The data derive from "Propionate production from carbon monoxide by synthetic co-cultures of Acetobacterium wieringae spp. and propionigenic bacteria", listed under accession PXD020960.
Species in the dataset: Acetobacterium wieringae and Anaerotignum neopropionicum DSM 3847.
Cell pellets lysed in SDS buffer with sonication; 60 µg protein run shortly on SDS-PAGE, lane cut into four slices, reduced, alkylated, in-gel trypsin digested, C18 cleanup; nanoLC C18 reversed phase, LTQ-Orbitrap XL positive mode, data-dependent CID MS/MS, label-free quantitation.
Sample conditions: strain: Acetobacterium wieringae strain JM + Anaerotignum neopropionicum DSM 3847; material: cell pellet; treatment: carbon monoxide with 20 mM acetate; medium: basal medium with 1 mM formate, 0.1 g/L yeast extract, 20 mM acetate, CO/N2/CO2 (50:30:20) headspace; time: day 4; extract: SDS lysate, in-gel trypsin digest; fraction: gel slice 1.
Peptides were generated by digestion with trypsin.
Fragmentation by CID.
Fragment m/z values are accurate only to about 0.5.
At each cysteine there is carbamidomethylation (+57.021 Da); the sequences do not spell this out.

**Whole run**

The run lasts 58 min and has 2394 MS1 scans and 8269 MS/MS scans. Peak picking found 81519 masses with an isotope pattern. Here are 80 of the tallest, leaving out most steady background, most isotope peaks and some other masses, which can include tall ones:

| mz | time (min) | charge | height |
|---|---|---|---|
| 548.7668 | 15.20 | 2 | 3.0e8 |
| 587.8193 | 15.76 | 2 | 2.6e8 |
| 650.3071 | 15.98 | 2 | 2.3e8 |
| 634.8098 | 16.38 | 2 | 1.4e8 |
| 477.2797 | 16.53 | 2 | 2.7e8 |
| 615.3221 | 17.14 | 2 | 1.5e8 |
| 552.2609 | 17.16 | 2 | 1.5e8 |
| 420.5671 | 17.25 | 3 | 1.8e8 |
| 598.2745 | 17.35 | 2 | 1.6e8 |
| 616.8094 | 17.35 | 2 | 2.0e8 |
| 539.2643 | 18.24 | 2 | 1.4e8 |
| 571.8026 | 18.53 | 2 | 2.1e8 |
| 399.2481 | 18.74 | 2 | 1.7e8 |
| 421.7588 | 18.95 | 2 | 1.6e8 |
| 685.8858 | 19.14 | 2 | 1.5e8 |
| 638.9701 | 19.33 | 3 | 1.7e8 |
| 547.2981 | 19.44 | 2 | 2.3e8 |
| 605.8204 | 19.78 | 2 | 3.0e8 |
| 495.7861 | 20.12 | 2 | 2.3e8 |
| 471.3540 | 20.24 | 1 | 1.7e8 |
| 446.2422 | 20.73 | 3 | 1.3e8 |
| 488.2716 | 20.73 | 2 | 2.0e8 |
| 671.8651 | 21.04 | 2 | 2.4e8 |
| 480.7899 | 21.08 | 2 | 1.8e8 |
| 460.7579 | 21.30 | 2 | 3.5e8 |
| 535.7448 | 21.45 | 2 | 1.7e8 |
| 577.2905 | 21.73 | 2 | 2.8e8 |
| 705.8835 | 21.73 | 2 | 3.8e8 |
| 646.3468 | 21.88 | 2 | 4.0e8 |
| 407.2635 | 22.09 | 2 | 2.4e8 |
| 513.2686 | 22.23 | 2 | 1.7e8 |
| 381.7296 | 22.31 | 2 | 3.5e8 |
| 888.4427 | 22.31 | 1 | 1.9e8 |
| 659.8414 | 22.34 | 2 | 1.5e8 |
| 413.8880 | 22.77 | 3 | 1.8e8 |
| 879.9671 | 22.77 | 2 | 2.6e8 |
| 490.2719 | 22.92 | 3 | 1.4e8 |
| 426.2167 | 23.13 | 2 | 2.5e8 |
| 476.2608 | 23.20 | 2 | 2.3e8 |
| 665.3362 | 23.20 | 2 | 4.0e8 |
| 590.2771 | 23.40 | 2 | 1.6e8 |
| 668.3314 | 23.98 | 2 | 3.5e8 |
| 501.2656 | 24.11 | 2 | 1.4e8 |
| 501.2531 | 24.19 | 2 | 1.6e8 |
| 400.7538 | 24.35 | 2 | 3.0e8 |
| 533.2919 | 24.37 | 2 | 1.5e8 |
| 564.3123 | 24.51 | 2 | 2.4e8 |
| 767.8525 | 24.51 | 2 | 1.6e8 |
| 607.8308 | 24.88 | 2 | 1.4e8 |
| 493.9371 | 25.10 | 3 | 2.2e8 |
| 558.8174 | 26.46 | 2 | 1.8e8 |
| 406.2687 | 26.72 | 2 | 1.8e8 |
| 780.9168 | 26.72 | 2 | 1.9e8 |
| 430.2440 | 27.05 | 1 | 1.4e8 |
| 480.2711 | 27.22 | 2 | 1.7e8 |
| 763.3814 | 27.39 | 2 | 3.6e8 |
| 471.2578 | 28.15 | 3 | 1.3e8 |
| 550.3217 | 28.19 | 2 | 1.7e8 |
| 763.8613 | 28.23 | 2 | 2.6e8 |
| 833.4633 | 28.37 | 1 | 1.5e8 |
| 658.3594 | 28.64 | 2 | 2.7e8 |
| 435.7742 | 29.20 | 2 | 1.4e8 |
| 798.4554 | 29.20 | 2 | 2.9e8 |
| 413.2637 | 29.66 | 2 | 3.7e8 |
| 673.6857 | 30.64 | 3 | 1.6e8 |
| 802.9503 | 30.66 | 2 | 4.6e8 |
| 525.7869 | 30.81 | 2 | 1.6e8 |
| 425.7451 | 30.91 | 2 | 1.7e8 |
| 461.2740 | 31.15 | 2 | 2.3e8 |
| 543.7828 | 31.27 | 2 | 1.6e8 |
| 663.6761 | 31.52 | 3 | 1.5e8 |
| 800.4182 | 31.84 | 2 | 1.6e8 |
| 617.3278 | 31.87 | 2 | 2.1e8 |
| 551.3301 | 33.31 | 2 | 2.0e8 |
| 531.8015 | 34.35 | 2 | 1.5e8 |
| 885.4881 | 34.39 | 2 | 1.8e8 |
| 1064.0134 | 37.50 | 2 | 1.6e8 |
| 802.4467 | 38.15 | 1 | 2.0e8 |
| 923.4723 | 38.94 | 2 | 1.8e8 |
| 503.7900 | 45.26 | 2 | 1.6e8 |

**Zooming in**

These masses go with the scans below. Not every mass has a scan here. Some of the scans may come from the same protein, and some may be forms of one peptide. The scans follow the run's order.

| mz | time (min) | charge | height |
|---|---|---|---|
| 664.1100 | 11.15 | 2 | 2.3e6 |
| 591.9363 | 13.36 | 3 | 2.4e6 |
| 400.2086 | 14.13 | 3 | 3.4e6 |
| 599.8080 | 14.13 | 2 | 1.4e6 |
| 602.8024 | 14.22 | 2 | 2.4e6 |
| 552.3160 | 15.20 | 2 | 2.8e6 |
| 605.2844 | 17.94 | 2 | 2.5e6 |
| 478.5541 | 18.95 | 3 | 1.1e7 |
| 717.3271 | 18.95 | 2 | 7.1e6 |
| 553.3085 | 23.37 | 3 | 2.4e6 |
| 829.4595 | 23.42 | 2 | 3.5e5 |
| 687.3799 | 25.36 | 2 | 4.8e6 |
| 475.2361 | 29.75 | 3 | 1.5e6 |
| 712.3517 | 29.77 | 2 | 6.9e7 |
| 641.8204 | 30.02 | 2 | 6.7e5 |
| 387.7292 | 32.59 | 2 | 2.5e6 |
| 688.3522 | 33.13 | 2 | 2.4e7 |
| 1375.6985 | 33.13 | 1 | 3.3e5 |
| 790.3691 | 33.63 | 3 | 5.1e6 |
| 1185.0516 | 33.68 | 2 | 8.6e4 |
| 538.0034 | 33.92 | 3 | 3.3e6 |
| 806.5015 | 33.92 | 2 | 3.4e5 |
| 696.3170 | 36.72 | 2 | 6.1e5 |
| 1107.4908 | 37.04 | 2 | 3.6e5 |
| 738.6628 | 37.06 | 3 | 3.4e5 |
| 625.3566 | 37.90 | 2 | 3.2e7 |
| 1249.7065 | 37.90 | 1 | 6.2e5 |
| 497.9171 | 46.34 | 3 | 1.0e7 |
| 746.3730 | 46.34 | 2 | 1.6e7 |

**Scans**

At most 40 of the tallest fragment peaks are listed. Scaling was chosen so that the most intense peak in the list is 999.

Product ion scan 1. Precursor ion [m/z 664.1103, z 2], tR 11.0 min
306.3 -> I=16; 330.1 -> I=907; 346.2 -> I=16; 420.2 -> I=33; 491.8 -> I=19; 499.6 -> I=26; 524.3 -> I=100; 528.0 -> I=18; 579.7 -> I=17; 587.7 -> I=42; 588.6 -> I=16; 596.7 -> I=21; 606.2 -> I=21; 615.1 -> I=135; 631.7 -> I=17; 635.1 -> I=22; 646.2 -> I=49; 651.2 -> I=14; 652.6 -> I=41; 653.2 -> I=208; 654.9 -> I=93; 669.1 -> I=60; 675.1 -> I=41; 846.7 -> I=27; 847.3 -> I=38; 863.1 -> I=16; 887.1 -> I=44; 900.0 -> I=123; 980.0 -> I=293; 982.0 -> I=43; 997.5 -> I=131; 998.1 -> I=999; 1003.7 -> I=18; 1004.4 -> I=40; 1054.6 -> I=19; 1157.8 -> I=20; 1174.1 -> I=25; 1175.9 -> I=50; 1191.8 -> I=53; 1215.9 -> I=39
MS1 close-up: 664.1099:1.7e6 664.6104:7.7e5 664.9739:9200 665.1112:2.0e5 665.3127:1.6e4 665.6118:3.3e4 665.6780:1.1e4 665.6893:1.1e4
Possible identities: no peptide assigned

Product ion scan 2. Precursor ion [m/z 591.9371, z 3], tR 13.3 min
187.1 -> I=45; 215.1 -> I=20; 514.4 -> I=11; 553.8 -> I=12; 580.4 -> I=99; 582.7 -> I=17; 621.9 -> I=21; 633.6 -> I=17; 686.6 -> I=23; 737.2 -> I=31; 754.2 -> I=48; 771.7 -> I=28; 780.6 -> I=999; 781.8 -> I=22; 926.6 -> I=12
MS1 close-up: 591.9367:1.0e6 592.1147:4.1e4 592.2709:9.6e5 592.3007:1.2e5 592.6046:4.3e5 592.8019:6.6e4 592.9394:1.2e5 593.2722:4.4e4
Possible identities:
  VFFCNSGAEACEAALK (about even)
From: Acetylornithine aminotransferase (argD_2, A0A1F2PIX2), if the peptide is right
Interpreted peaks: 686.6 b12++, 737.2 b6-H2O

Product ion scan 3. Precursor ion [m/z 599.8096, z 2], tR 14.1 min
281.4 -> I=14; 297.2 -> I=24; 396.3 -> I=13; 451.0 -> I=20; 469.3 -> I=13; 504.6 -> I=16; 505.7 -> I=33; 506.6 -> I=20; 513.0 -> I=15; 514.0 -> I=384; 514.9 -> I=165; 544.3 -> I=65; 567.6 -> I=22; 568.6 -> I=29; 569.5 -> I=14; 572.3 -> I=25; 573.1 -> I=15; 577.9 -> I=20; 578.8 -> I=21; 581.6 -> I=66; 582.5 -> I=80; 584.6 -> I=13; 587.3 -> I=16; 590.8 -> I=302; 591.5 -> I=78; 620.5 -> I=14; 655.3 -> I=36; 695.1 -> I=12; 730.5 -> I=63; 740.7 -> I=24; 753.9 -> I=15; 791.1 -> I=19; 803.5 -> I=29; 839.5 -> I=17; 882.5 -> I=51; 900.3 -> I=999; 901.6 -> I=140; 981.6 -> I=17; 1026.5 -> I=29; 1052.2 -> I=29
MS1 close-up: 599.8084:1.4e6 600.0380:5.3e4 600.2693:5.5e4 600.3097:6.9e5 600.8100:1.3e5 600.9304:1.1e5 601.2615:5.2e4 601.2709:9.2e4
Possible identities:
  GLKPGSDYYAK (almost certain)
From: UDP-N-acetylmuramoyl-L-alanyl-D-glutamate--L-lysine ligase (murE, A0A1F2PJ54)
Interpreted peaks: 544.3 y4, 900.3 y8, 655.3 b7, 882.5 y8-H2O, 505.7 y9-H2O++, 590.8 p-H2O++

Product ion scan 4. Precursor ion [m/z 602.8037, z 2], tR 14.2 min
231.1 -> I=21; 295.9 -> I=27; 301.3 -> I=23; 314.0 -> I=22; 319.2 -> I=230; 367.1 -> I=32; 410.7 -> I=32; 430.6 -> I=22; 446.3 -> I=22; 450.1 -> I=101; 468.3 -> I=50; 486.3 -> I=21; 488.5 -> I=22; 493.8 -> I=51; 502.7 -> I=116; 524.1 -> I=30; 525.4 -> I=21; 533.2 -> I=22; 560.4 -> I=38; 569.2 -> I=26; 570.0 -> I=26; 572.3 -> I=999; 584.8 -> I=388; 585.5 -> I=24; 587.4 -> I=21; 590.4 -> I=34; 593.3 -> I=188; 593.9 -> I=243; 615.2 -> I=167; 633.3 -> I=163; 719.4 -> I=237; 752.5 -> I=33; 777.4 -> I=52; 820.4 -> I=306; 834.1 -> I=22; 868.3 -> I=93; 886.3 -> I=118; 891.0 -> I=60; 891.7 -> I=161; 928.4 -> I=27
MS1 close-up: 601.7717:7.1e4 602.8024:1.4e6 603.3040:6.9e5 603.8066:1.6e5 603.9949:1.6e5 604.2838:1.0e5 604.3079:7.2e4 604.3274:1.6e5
Possible identities:
  EALATM[+15.9949]PGVSGR (almost certain)
From: UDP-N-acetylmuramoyl-L-alanyl-D-glutamate--L-lysine ligase (murE, A0A1F2PJ54)
Interpreted peaks: 319.2 y3, 572.3 y6, 719.4 y7, 820.4 y8, 410.7 y8++, 446.3 y9++, 502.7 y10++, 314.0 b3, 486.3 b5, 633.3 b6, 886.3 b9, 367.1 b4-H2O, 468.3 b5-H2O, 615.2 b6-H2O, 868.3 b9-H2O, 593.9 p-H2O++

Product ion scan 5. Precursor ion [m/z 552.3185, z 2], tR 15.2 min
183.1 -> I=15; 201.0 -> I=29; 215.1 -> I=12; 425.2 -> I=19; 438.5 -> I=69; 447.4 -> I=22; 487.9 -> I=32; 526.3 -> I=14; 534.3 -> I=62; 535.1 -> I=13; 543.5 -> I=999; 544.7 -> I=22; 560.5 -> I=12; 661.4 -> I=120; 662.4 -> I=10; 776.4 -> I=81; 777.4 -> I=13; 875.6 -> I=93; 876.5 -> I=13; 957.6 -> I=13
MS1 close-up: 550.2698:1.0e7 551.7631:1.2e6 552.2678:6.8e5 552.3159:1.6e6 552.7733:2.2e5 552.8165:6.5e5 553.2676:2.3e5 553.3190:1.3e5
Possible identities:
  EVVDTLTAKK (almost certain)
From: Glutamine synthetase type III (FXB42_03820, A0A5D0WUB8)
Interpreted peaks: 447.4 y4, 661.4 y6, 776.4 y7, 875.6 y8, 438.5 y8++, 487.9 y9++, 526.3 b5-H2O, 543.5 p-H2O++, 662.4 y6 13C, 777.4 y7 13C, 876.5 y8 13C

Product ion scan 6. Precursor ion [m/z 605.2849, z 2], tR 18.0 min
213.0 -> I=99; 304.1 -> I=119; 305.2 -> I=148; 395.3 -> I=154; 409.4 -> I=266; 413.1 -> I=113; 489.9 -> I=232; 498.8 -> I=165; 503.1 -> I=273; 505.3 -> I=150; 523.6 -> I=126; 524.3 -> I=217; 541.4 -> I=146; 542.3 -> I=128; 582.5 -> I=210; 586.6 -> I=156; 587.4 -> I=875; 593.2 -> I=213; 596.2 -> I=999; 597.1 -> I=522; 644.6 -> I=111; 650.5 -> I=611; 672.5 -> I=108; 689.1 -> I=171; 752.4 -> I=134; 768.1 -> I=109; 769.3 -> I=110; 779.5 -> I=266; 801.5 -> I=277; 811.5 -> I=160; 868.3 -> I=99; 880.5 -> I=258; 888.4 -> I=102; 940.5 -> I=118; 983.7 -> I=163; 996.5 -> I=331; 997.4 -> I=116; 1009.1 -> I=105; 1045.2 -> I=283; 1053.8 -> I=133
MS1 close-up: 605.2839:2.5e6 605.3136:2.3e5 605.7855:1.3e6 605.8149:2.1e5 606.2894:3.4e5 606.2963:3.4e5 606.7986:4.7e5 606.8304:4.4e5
Possible identities: not identified

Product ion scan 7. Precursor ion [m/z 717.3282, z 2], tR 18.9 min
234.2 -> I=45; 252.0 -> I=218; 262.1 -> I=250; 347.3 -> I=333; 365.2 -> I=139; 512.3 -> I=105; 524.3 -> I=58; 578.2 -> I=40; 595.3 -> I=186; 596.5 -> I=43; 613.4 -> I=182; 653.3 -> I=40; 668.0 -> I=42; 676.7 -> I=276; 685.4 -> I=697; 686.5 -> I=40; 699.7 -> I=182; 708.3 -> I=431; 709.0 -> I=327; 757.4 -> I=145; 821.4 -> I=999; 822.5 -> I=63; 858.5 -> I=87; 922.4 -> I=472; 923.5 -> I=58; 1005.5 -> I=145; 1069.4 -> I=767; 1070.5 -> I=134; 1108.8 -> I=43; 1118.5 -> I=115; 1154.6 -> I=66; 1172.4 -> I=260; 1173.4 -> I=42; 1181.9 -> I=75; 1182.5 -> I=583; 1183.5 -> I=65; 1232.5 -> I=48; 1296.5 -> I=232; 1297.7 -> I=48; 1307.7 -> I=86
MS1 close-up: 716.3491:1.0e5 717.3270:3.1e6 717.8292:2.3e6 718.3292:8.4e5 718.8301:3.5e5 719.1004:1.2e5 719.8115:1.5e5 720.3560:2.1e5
Possible identities:
  HNIFTPAEM[+15.9949]DSR (almost certain)
From: Glutamine synthetase type III (FXB42_03820, A0A5D0WUB8)
Interpreted peaks: 262.1 y2, 524.3 y4, 653.3 y5, 821.4 y7, 922.4 y8, 1069.4 y9, 1182.5 y10, 1296.5 y11, 252.0 b2, 365.2 b3, 512.3 b4, 613.4 b5, 1172.4 b10, 234.2 b2-H2O, 595.3 b5-H2O, 1154.6 b10-H2O, 708.3 p-H2O++, 822.5 y7 13C, 923.5 y8 13C, 1070.5 y9 13C, 1173.4 b10 13C, 1183.5 y10 13C, 1297.7 y11 13C

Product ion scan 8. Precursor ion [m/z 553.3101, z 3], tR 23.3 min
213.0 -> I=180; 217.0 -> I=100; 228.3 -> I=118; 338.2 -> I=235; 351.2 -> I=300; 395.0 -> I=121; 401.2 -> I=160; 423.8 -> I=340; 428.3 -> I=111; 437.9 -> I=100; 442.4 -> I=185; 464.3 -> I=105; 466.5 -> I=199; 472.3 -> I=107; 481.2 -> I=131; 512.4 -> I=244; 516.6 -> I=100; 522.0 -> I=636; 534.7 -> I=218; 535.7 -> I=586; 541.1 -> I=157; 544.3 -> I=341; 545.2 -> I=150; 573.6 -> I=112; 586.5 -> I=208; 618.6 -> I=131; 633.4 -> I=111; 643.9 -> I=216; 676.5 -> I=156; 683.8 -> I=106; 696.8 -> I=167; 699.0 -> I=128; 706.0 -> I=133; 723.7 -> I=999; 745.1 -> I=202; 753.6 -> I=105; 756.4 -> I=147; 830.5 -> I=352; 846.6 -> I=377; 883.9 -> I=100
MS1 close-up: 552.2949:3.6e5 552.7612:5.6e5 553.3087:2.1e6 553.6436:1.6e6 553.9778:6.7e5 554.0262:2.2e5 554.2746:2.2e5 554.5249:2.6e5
Possible identities:
  QRIDTLGVSEPTITK (highly likely)
From: Protein translocase subunit SecD (secD, A0ABY6HA86)
Interpreted peaks: 437.9 y8++, 466.5 y9++, 573.6 y11++, 442.4 b8++, 706.0 b13++, 756.4 b14++ or y14-H2O++

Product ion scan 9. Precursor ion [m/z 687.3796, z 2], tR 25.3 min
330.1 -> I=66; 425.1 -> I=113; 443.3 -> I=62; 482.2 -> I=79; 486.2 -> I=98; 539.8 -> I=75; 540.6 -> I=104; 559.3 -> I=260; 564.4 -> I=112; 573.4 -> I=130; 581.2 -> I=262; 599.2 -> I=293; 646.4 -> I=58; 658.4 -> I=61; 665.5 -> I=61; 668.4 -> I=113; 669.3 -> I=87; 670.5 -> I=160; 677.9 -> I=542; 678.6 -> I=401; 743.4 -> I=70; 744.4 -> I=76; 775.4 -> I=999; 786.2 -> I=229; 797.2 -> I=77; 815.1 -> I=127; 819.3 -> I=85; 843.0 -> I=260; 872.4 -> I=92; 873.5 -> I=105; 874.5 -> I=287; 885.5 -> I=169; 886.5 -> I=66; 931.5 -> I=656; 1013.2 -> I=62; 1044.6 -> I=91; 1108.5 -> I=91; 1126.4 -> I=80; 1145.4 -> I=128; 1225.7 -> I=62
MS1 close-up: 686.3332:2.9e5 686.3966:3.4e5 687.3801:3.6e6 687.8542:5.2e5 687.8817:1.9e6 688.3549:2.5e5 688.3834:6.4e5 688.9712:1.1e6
Possible identities:
  IDTLGVSEPTITK (almost certain)
From: Protein translocase subunit SecD (secD, A0ABY6HA86)
Interpreted peaks: 559.3 y5, 775.4 y7, 874.5 y8, 931.5 y9, 1044.6 y10, 573.4 y11++, 330.1 b3, 443.3 b4, 599.2 b6, 564.4 y11-H2O++, 425.1 b4-H2O, 482.2 b5-H2O, 581.2 b6-H2O, 668.4 b7-H2O, 1108.5 b11-H2O, 658.4 a7, 677.9 p-H2O++

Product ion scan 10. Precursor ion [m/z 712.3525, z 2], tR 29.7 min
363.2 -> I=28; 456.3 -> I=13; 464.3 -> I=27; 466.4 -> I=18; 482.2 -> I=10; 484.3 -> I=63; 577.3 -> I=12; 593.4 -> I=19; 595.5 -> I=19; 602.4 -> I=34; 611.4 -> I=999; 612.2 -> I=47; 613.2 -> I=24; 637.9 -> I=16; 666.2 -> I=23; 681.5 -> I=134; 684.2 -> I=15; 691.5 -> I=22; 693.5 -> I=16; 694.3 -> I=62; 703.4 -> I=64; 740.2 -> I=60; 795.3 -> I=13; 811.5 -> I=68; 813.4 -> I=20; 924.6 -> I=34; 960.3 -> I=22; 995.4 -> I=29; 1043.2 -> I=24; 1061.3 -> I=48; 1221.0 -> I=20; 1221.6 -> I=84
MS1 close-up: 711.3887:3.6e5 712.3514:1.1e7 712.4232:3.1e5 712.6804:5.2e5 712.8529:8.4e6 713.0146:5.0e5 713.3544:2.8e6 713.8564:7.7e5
Possible identities:
  TTPEALAEFTSEK (almost certain)
From: Glutamine synthetase type III (FXB42_03820, A0A5D0WUB8)
Interpreted peaks: 363.2 y3, 464.3 y4, 611.4 y5, 740.2 y6, 811.5 y7, 924.6 y8, 995.4 y9, 1221.6 y11, 813.4 b8, 960.3 b9, 1061.3 b10, 602.4 y11-H2O++, 666.2 b7-H2O, 703.4 p-H2O++

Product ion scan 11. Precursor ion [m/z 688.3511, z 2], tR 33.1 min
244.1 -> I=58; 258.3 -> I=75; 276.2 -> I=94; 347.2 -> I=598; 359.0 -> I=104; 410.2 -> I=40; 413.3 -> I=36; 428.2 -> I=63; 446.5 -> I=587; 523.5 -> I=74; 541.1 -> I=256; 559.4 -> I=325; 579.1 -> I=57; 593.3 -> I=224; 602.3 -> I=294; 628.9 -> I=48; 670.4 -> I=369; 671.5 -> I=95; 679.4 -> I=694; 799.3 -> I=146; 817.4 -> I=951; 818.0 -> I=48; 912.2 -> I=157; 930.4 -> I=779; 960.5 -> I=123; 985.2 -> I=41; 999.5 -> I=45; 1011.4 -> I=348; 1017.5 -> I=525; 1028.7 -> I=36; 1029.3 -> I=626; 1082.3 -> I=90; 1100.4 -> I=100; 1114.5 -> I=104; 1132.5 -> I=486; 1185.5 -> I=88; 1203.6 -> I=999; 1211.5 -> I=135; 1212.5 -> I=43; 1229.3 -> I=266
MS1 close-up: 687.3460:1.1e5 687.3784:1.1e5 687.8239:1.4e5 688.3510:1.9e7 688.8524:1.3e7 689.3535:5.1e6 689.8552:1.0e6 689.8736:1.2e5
Possible identities:
  TAADSLEEIVAEK (almost certain)
From: Glutamine synthetase type III (FXB42_03820, A0A5D0WUB8)
Interpreted peaks: 276.2 y2, 347.2 y3, 559.4 y5, 817.4 y7, 930.4 y8, 1017.5 y9, 1132.5 y10, 1203.6 y11, 602.3 y11++, 244.1 b3, 359.0 b4, 1029.3 b10, 1100.4 b11, 1229.3 b12, 258.3 y2-H2O, 999.5 y9-H2O, 1114.5 y10-H2O, 1185.5 y11-H2O, 593.3 y11-H2O++, 628.9 y12-H2O++, 799.3 b8-H2O, 1082.3 b11-H2O, 1211.5 b12-H2O, 446.5 y4 or b5, 679.4 p-H2O++, 1212.5 b12-H2O 13C

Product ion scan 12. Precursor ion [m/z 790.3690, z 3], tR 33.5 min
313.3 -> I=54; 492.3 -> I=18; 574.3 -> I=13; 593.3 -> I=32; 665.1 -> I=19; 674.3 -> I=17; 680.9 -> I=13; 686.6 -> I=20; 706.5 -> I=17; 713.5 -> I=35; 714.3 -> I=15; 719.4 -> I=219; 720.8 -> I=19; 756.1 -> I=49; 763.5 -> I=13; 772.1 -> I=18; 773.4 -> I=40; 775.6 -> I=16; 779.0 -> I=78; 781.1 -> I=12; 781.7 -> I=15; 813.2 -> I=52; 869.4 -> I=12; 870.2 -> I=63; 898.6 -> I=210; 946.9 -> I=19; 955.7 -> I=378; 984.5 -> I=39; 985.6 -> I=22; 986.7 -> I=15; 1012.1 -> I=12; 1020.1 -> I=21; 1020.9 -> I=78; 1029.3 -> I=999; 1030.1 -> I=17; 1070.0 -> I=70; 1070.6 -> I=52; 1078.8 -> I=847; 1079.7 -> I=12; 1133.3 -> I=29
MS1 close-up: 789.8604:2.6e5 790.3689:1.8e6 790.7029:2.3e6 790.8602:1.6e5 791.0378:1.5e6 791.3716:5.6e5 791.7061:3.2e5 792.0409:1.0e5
Possible identities:
  NVVFNGNNYSDEWVEEAARR (highly likely)
From: Glutamine synthetase type III (FXB42_03820, A0A5D0WUB8)
Interpreted peaks: 756.1 y12++, 870.2 y14++, 898.6 y15++, 955.7 y16++, 1029.3 y17++, 1078.8 y18++, 719.4 y18+++, 984.5 b17++

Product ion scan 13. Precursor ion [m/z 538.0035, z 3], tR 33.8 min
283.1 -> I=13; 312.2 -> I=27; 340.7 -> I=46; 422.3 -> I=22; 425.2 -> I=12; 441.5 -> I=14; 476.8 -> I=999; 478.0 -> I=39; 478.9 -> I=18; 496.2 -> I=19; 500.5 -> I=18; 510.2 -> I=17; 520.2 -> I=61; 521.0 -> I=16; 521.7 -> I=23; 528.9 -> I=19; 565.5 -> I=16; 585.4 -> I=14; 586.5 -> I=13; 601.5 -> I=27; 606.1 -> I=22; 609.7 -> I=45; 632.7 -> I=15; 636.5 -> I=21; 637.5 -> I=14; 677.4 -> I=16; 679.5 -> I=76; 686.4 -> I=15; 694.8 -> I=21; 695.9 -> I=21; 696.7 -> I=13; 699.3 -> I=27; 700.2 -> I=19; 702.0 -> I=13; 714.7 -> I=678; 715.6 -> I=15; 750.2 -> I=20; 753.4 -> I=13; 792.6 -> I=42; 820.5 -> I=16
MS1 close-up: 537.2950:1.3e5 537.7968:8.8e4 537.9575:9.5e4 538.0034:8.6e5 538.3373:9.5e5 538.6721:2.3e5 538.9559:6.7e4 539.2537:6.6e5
Possible identities:
  IAPIQVVVIPVAQHK (highly likely)
From: Proline--tRNA ligase (proS, A0ABY6HBW2)
Interpreted peaks: 679.5 y6, 792.6 y7, 609.7 y11++, 714.7 y13++, 476.8 y13+++, 750.2 y14++

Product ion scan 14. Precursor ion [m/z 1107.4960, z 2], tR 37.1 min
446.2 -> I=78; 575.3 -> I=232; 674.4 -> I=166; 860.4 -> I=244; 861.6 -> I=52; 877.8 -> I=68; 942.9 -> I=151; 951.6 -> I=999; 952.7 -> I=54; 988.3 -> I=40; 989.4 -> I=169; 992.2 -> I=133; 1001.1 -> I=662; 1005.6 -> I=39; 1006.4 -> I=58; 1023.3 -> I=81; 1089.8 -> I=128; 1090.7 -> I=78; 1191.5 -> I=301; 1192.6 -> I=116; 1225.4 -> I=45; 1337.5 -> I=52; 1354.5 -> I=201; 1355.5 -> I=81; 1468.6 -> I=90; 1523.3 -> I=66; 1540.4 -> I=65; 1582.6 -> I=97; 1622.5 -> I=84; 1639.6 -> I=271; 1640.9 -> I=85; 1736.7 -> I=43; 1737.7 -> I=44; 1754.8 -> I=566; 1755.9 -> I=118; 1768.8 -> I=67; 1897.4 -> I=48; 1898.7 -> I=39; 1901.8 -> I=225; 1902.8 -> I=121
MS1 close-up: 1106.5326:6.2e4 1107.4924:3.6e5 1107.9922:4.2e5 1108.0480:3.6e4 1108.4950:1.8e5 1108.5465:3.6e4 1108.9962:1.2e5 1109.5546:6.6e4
Compared with scan 12, this peptide measures about 155.11 Da lighter. Moved by the same mass, divided by the ion's charge: scan 12's y16++ to 877.8 (y15++ here), y17++ to 951.6 (y16++ here), y18++ to 1001.1 (y17++ here).
Possible identities:
  NVVFN[+0.9840]GNNYSDEWVEEAAR (highly likely)
  NVVFNGN[+0.9840]NYSDEWVEEAAR (less likely)
The site of the modification is ambiguous.
From: Glutamine synthetase type III (FXB42_03820, A0A5D0WUB8)
Interpreted peaks (best match): 446.2 y4, 674.4 y6, 989.4 y8, 1191.5 y10, 1468.6 y12, 1582.6 y13, 1754.8 y15, 877.8 y15++, 1901.8 y16, 951.6 y16++, 1001.1 y17++, 1023.3 b9, 1225.4 b11, 1768.8 b15, 1736.7 y15-H2O, 1006.4 b9-NH3, 575.3 y5 or b5, 860.4 y7 or b8, 1354.5 b12 or y11, 1622.5 b14-NH3 or y14-NH3, 1639.6 y14 or b14, 1192.6 y10 13C, 1755.9 y15 13C, 1902.8 y16 13C

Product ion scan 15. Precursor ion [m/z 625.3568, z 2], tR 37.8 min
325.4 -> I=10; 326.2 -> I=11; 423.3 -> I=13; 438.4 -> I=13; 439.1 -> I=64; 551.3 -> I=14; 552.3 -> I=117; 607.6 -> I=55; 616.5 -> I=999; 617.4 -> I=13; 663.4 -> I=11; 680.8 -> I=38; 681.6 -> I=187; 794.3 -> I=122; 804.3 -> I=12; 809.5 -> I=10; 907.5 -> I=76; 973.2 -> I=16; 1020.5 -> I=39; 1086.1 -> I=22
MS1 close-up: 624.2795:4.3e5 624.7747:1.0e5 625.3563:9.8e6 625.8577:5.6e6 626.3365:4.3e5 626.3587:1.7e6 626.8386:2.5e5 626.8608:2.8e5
Possible identities:
  QTILLEEYIK (almost certain)
From: Glutamine synthetase type III (FXB42_03820, A0A5D0WUB8)
Interpreted peaks: 423.3 y3, 552.3 y4, 681.6 y5, 794.3 y6, 907.5 y7, 1020.5 y8, 663.4 y5-H2O, 326.2 b3-NH3, 439.1 b4-NH3, 551.3 b5-H2O, 809.5 b7-H2O, 616.5 p-H2O++

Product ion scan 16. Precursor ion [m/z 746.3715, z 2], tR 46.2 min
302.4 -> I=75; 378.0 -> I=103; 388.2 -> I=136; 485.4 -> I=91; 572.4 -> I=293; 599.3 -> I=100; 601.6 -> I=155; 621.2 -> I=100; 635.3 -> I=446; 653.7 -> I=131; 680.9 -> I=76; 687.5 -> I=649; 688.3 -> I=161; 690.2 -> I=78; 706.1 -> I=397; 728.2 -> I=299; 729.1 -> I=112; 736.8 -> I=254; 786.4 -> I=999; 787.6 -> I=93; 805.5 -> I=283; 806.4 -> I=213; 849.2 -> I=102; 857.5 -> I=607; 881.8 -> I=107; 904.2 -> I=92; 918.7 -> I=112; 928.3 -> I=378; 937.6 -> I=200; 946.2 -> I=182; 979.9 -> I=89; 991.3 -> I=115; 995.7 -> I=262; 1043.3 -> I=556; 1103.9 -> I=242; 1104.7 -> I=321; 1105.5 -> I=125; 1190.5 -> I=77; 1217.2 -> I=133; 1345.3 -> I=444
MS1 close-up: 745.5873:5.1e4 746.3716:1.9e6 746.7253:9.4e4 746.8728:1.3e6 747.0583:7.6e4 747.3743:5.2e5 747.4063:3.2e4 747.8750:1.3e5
Possible identities:
  ADDFDAAVDALLQK (almost certain)
From: Glutamine synthetase type III (FXB42_03820, A0A5D0WUB8)
Interpreted peaks: 388.2 y3, 572.4 y5, 687.5 y6, 786.4 y7, 857.5 y8, 928.3 y9, 1043.3 y10, 1190.5 y11, 653.7 y12++, 635.3 b6, 706.1 b7, 805.5 b8, 991.3 b10, 1104.7 b11, 1345.3 b13, 787.6 y7 13C

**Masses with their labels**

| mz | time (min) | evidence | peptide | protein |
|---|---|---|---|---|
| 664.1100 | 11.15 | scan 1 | unlabelled | - |
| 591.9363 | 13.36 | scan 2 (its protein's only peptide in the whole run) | VFFCNSGAEACEAALK (uncertain) | Acetylornithine aminotransferase (A0A1F2PIX2), if the peptide is right (rests on one peptide) |
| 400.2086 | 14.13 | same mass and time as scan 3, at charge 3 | GLKPGSDYYAK | murE |
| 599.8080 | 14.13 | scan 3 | GLKPGSDYYAK | murE |
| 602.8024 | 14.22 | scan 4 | EALATM[+15.9949]PGVSGR | murE |
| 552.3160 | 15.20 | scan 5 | EVVDTLTAKK | Glutamine synthetase type III (A0A5D0WUB8) |
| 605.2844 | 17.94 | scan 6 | unlabelled | - |
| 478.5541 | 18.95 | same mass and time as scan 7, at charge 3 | HNIFTPAEM[+15.9949]DSR | Glutamine synthetase type III (A0A5D0WUB8) |
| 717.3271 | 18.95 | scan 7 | HNIFTPAEM[+15.9949]DSR | Glutamine synthetase type III (A0A5D0WUB8) |
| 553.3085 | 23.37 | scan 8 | QRIDTLGVSEPTITK | secD |
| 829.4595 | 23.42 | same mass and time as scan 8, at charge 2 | QRIDTLGVSEPTITK | secD |
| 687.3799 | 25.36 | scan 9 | IDTLGVSEPTITK | secD |
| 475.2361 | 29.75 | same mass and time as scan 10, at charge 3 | TTPEALAEFTSEK | Glutamine synthetase type III (A0A5D0WUB8) |
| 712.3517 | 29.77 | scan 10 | TTPEALAEFTSEK | Glutamine synthetase type III (A0A5D0WUB8) |
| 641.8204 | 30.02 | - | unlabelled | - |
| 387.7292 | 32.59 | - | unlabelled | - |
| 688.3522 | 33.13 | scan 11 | TAADSLEEIVAEK | Glutamine synthetase type III (A0A5D0WUB8) |
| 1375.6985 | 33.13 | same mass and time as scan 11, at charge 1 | TAADSLEEIVAEK | Glutamine synthetase type III (A0A5D0WUB8) |
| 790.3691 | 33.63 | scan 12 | NVVFNGNNYSDEWVEEAARR | Glutamine synthetase type III (A0A5D0WUB8) |
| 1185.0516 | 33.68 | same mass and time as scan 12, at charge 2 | NVVFNGNNYSDEWVEEAARR | Glutamine synthetase type III (A0A5D0WUB8) |
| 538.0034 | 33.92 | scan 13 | IAPIQVVVIPVAQHK | proS |
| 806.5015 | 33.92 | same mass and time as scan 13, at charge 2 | IAPIQVVVIPVAQHK | proS |
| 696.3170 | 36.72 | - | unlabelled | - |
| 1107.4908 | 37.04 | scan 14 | NVVFN[+0.9840]GNNYSDEWVEEAAR (site uncertain) | Glutamine synthetase type III (A0A5D0WUB8) |
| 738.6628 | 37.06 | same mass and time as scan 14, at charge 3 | NVVFN[+0.9840]GNNYSDEWVEEAAR (site uncertain) | Glutamine synthetase type III (A0A5D0WUB8) |
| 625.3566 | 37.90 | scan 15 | QTILLEEYIK | Glutamine synthetase type III (A0A5D0WUB8) |
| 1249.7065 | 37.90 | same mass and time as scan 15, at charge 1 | QTILLEEYIK | Glutamine synthetase type III (A0A5D0WUB8) |
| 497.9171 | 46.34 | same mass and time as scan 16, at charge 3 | ADDFDAAVDALLQK | Glutamine synthetase type III (A0A5D0WUB8) |
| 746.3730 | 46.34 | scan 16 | ADDFDAAVDALLQK | Glutamine synthetase type III (A0A5D0WUB8) |

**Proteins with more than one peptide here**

- Scans 3 and 4: 2 peptides of UDP-N-acetylmuramoyl-L-alanyl-D-glutamate--L-lysine ligase (murE, A0A1F2PJ54). These scans cover residues 261-271 and 325-336 of its 495 residues.
- Scans 5, 7, 10, 11, 12, 14, 15 and 16: 8 peptides of Glutamine synthetase type III (FXB42_03820, A0A5D0WUB8). These scans cover residues 484-497, 504-523, 530-542, 550-571, 598-607 and 671-683 of its 697 residues.
- Scans 8 and 9: 2 peptides of Protein translocase subunit SecD (secD, A0ABY6HA86). These scans cover residues 86-100 of its 422 residues.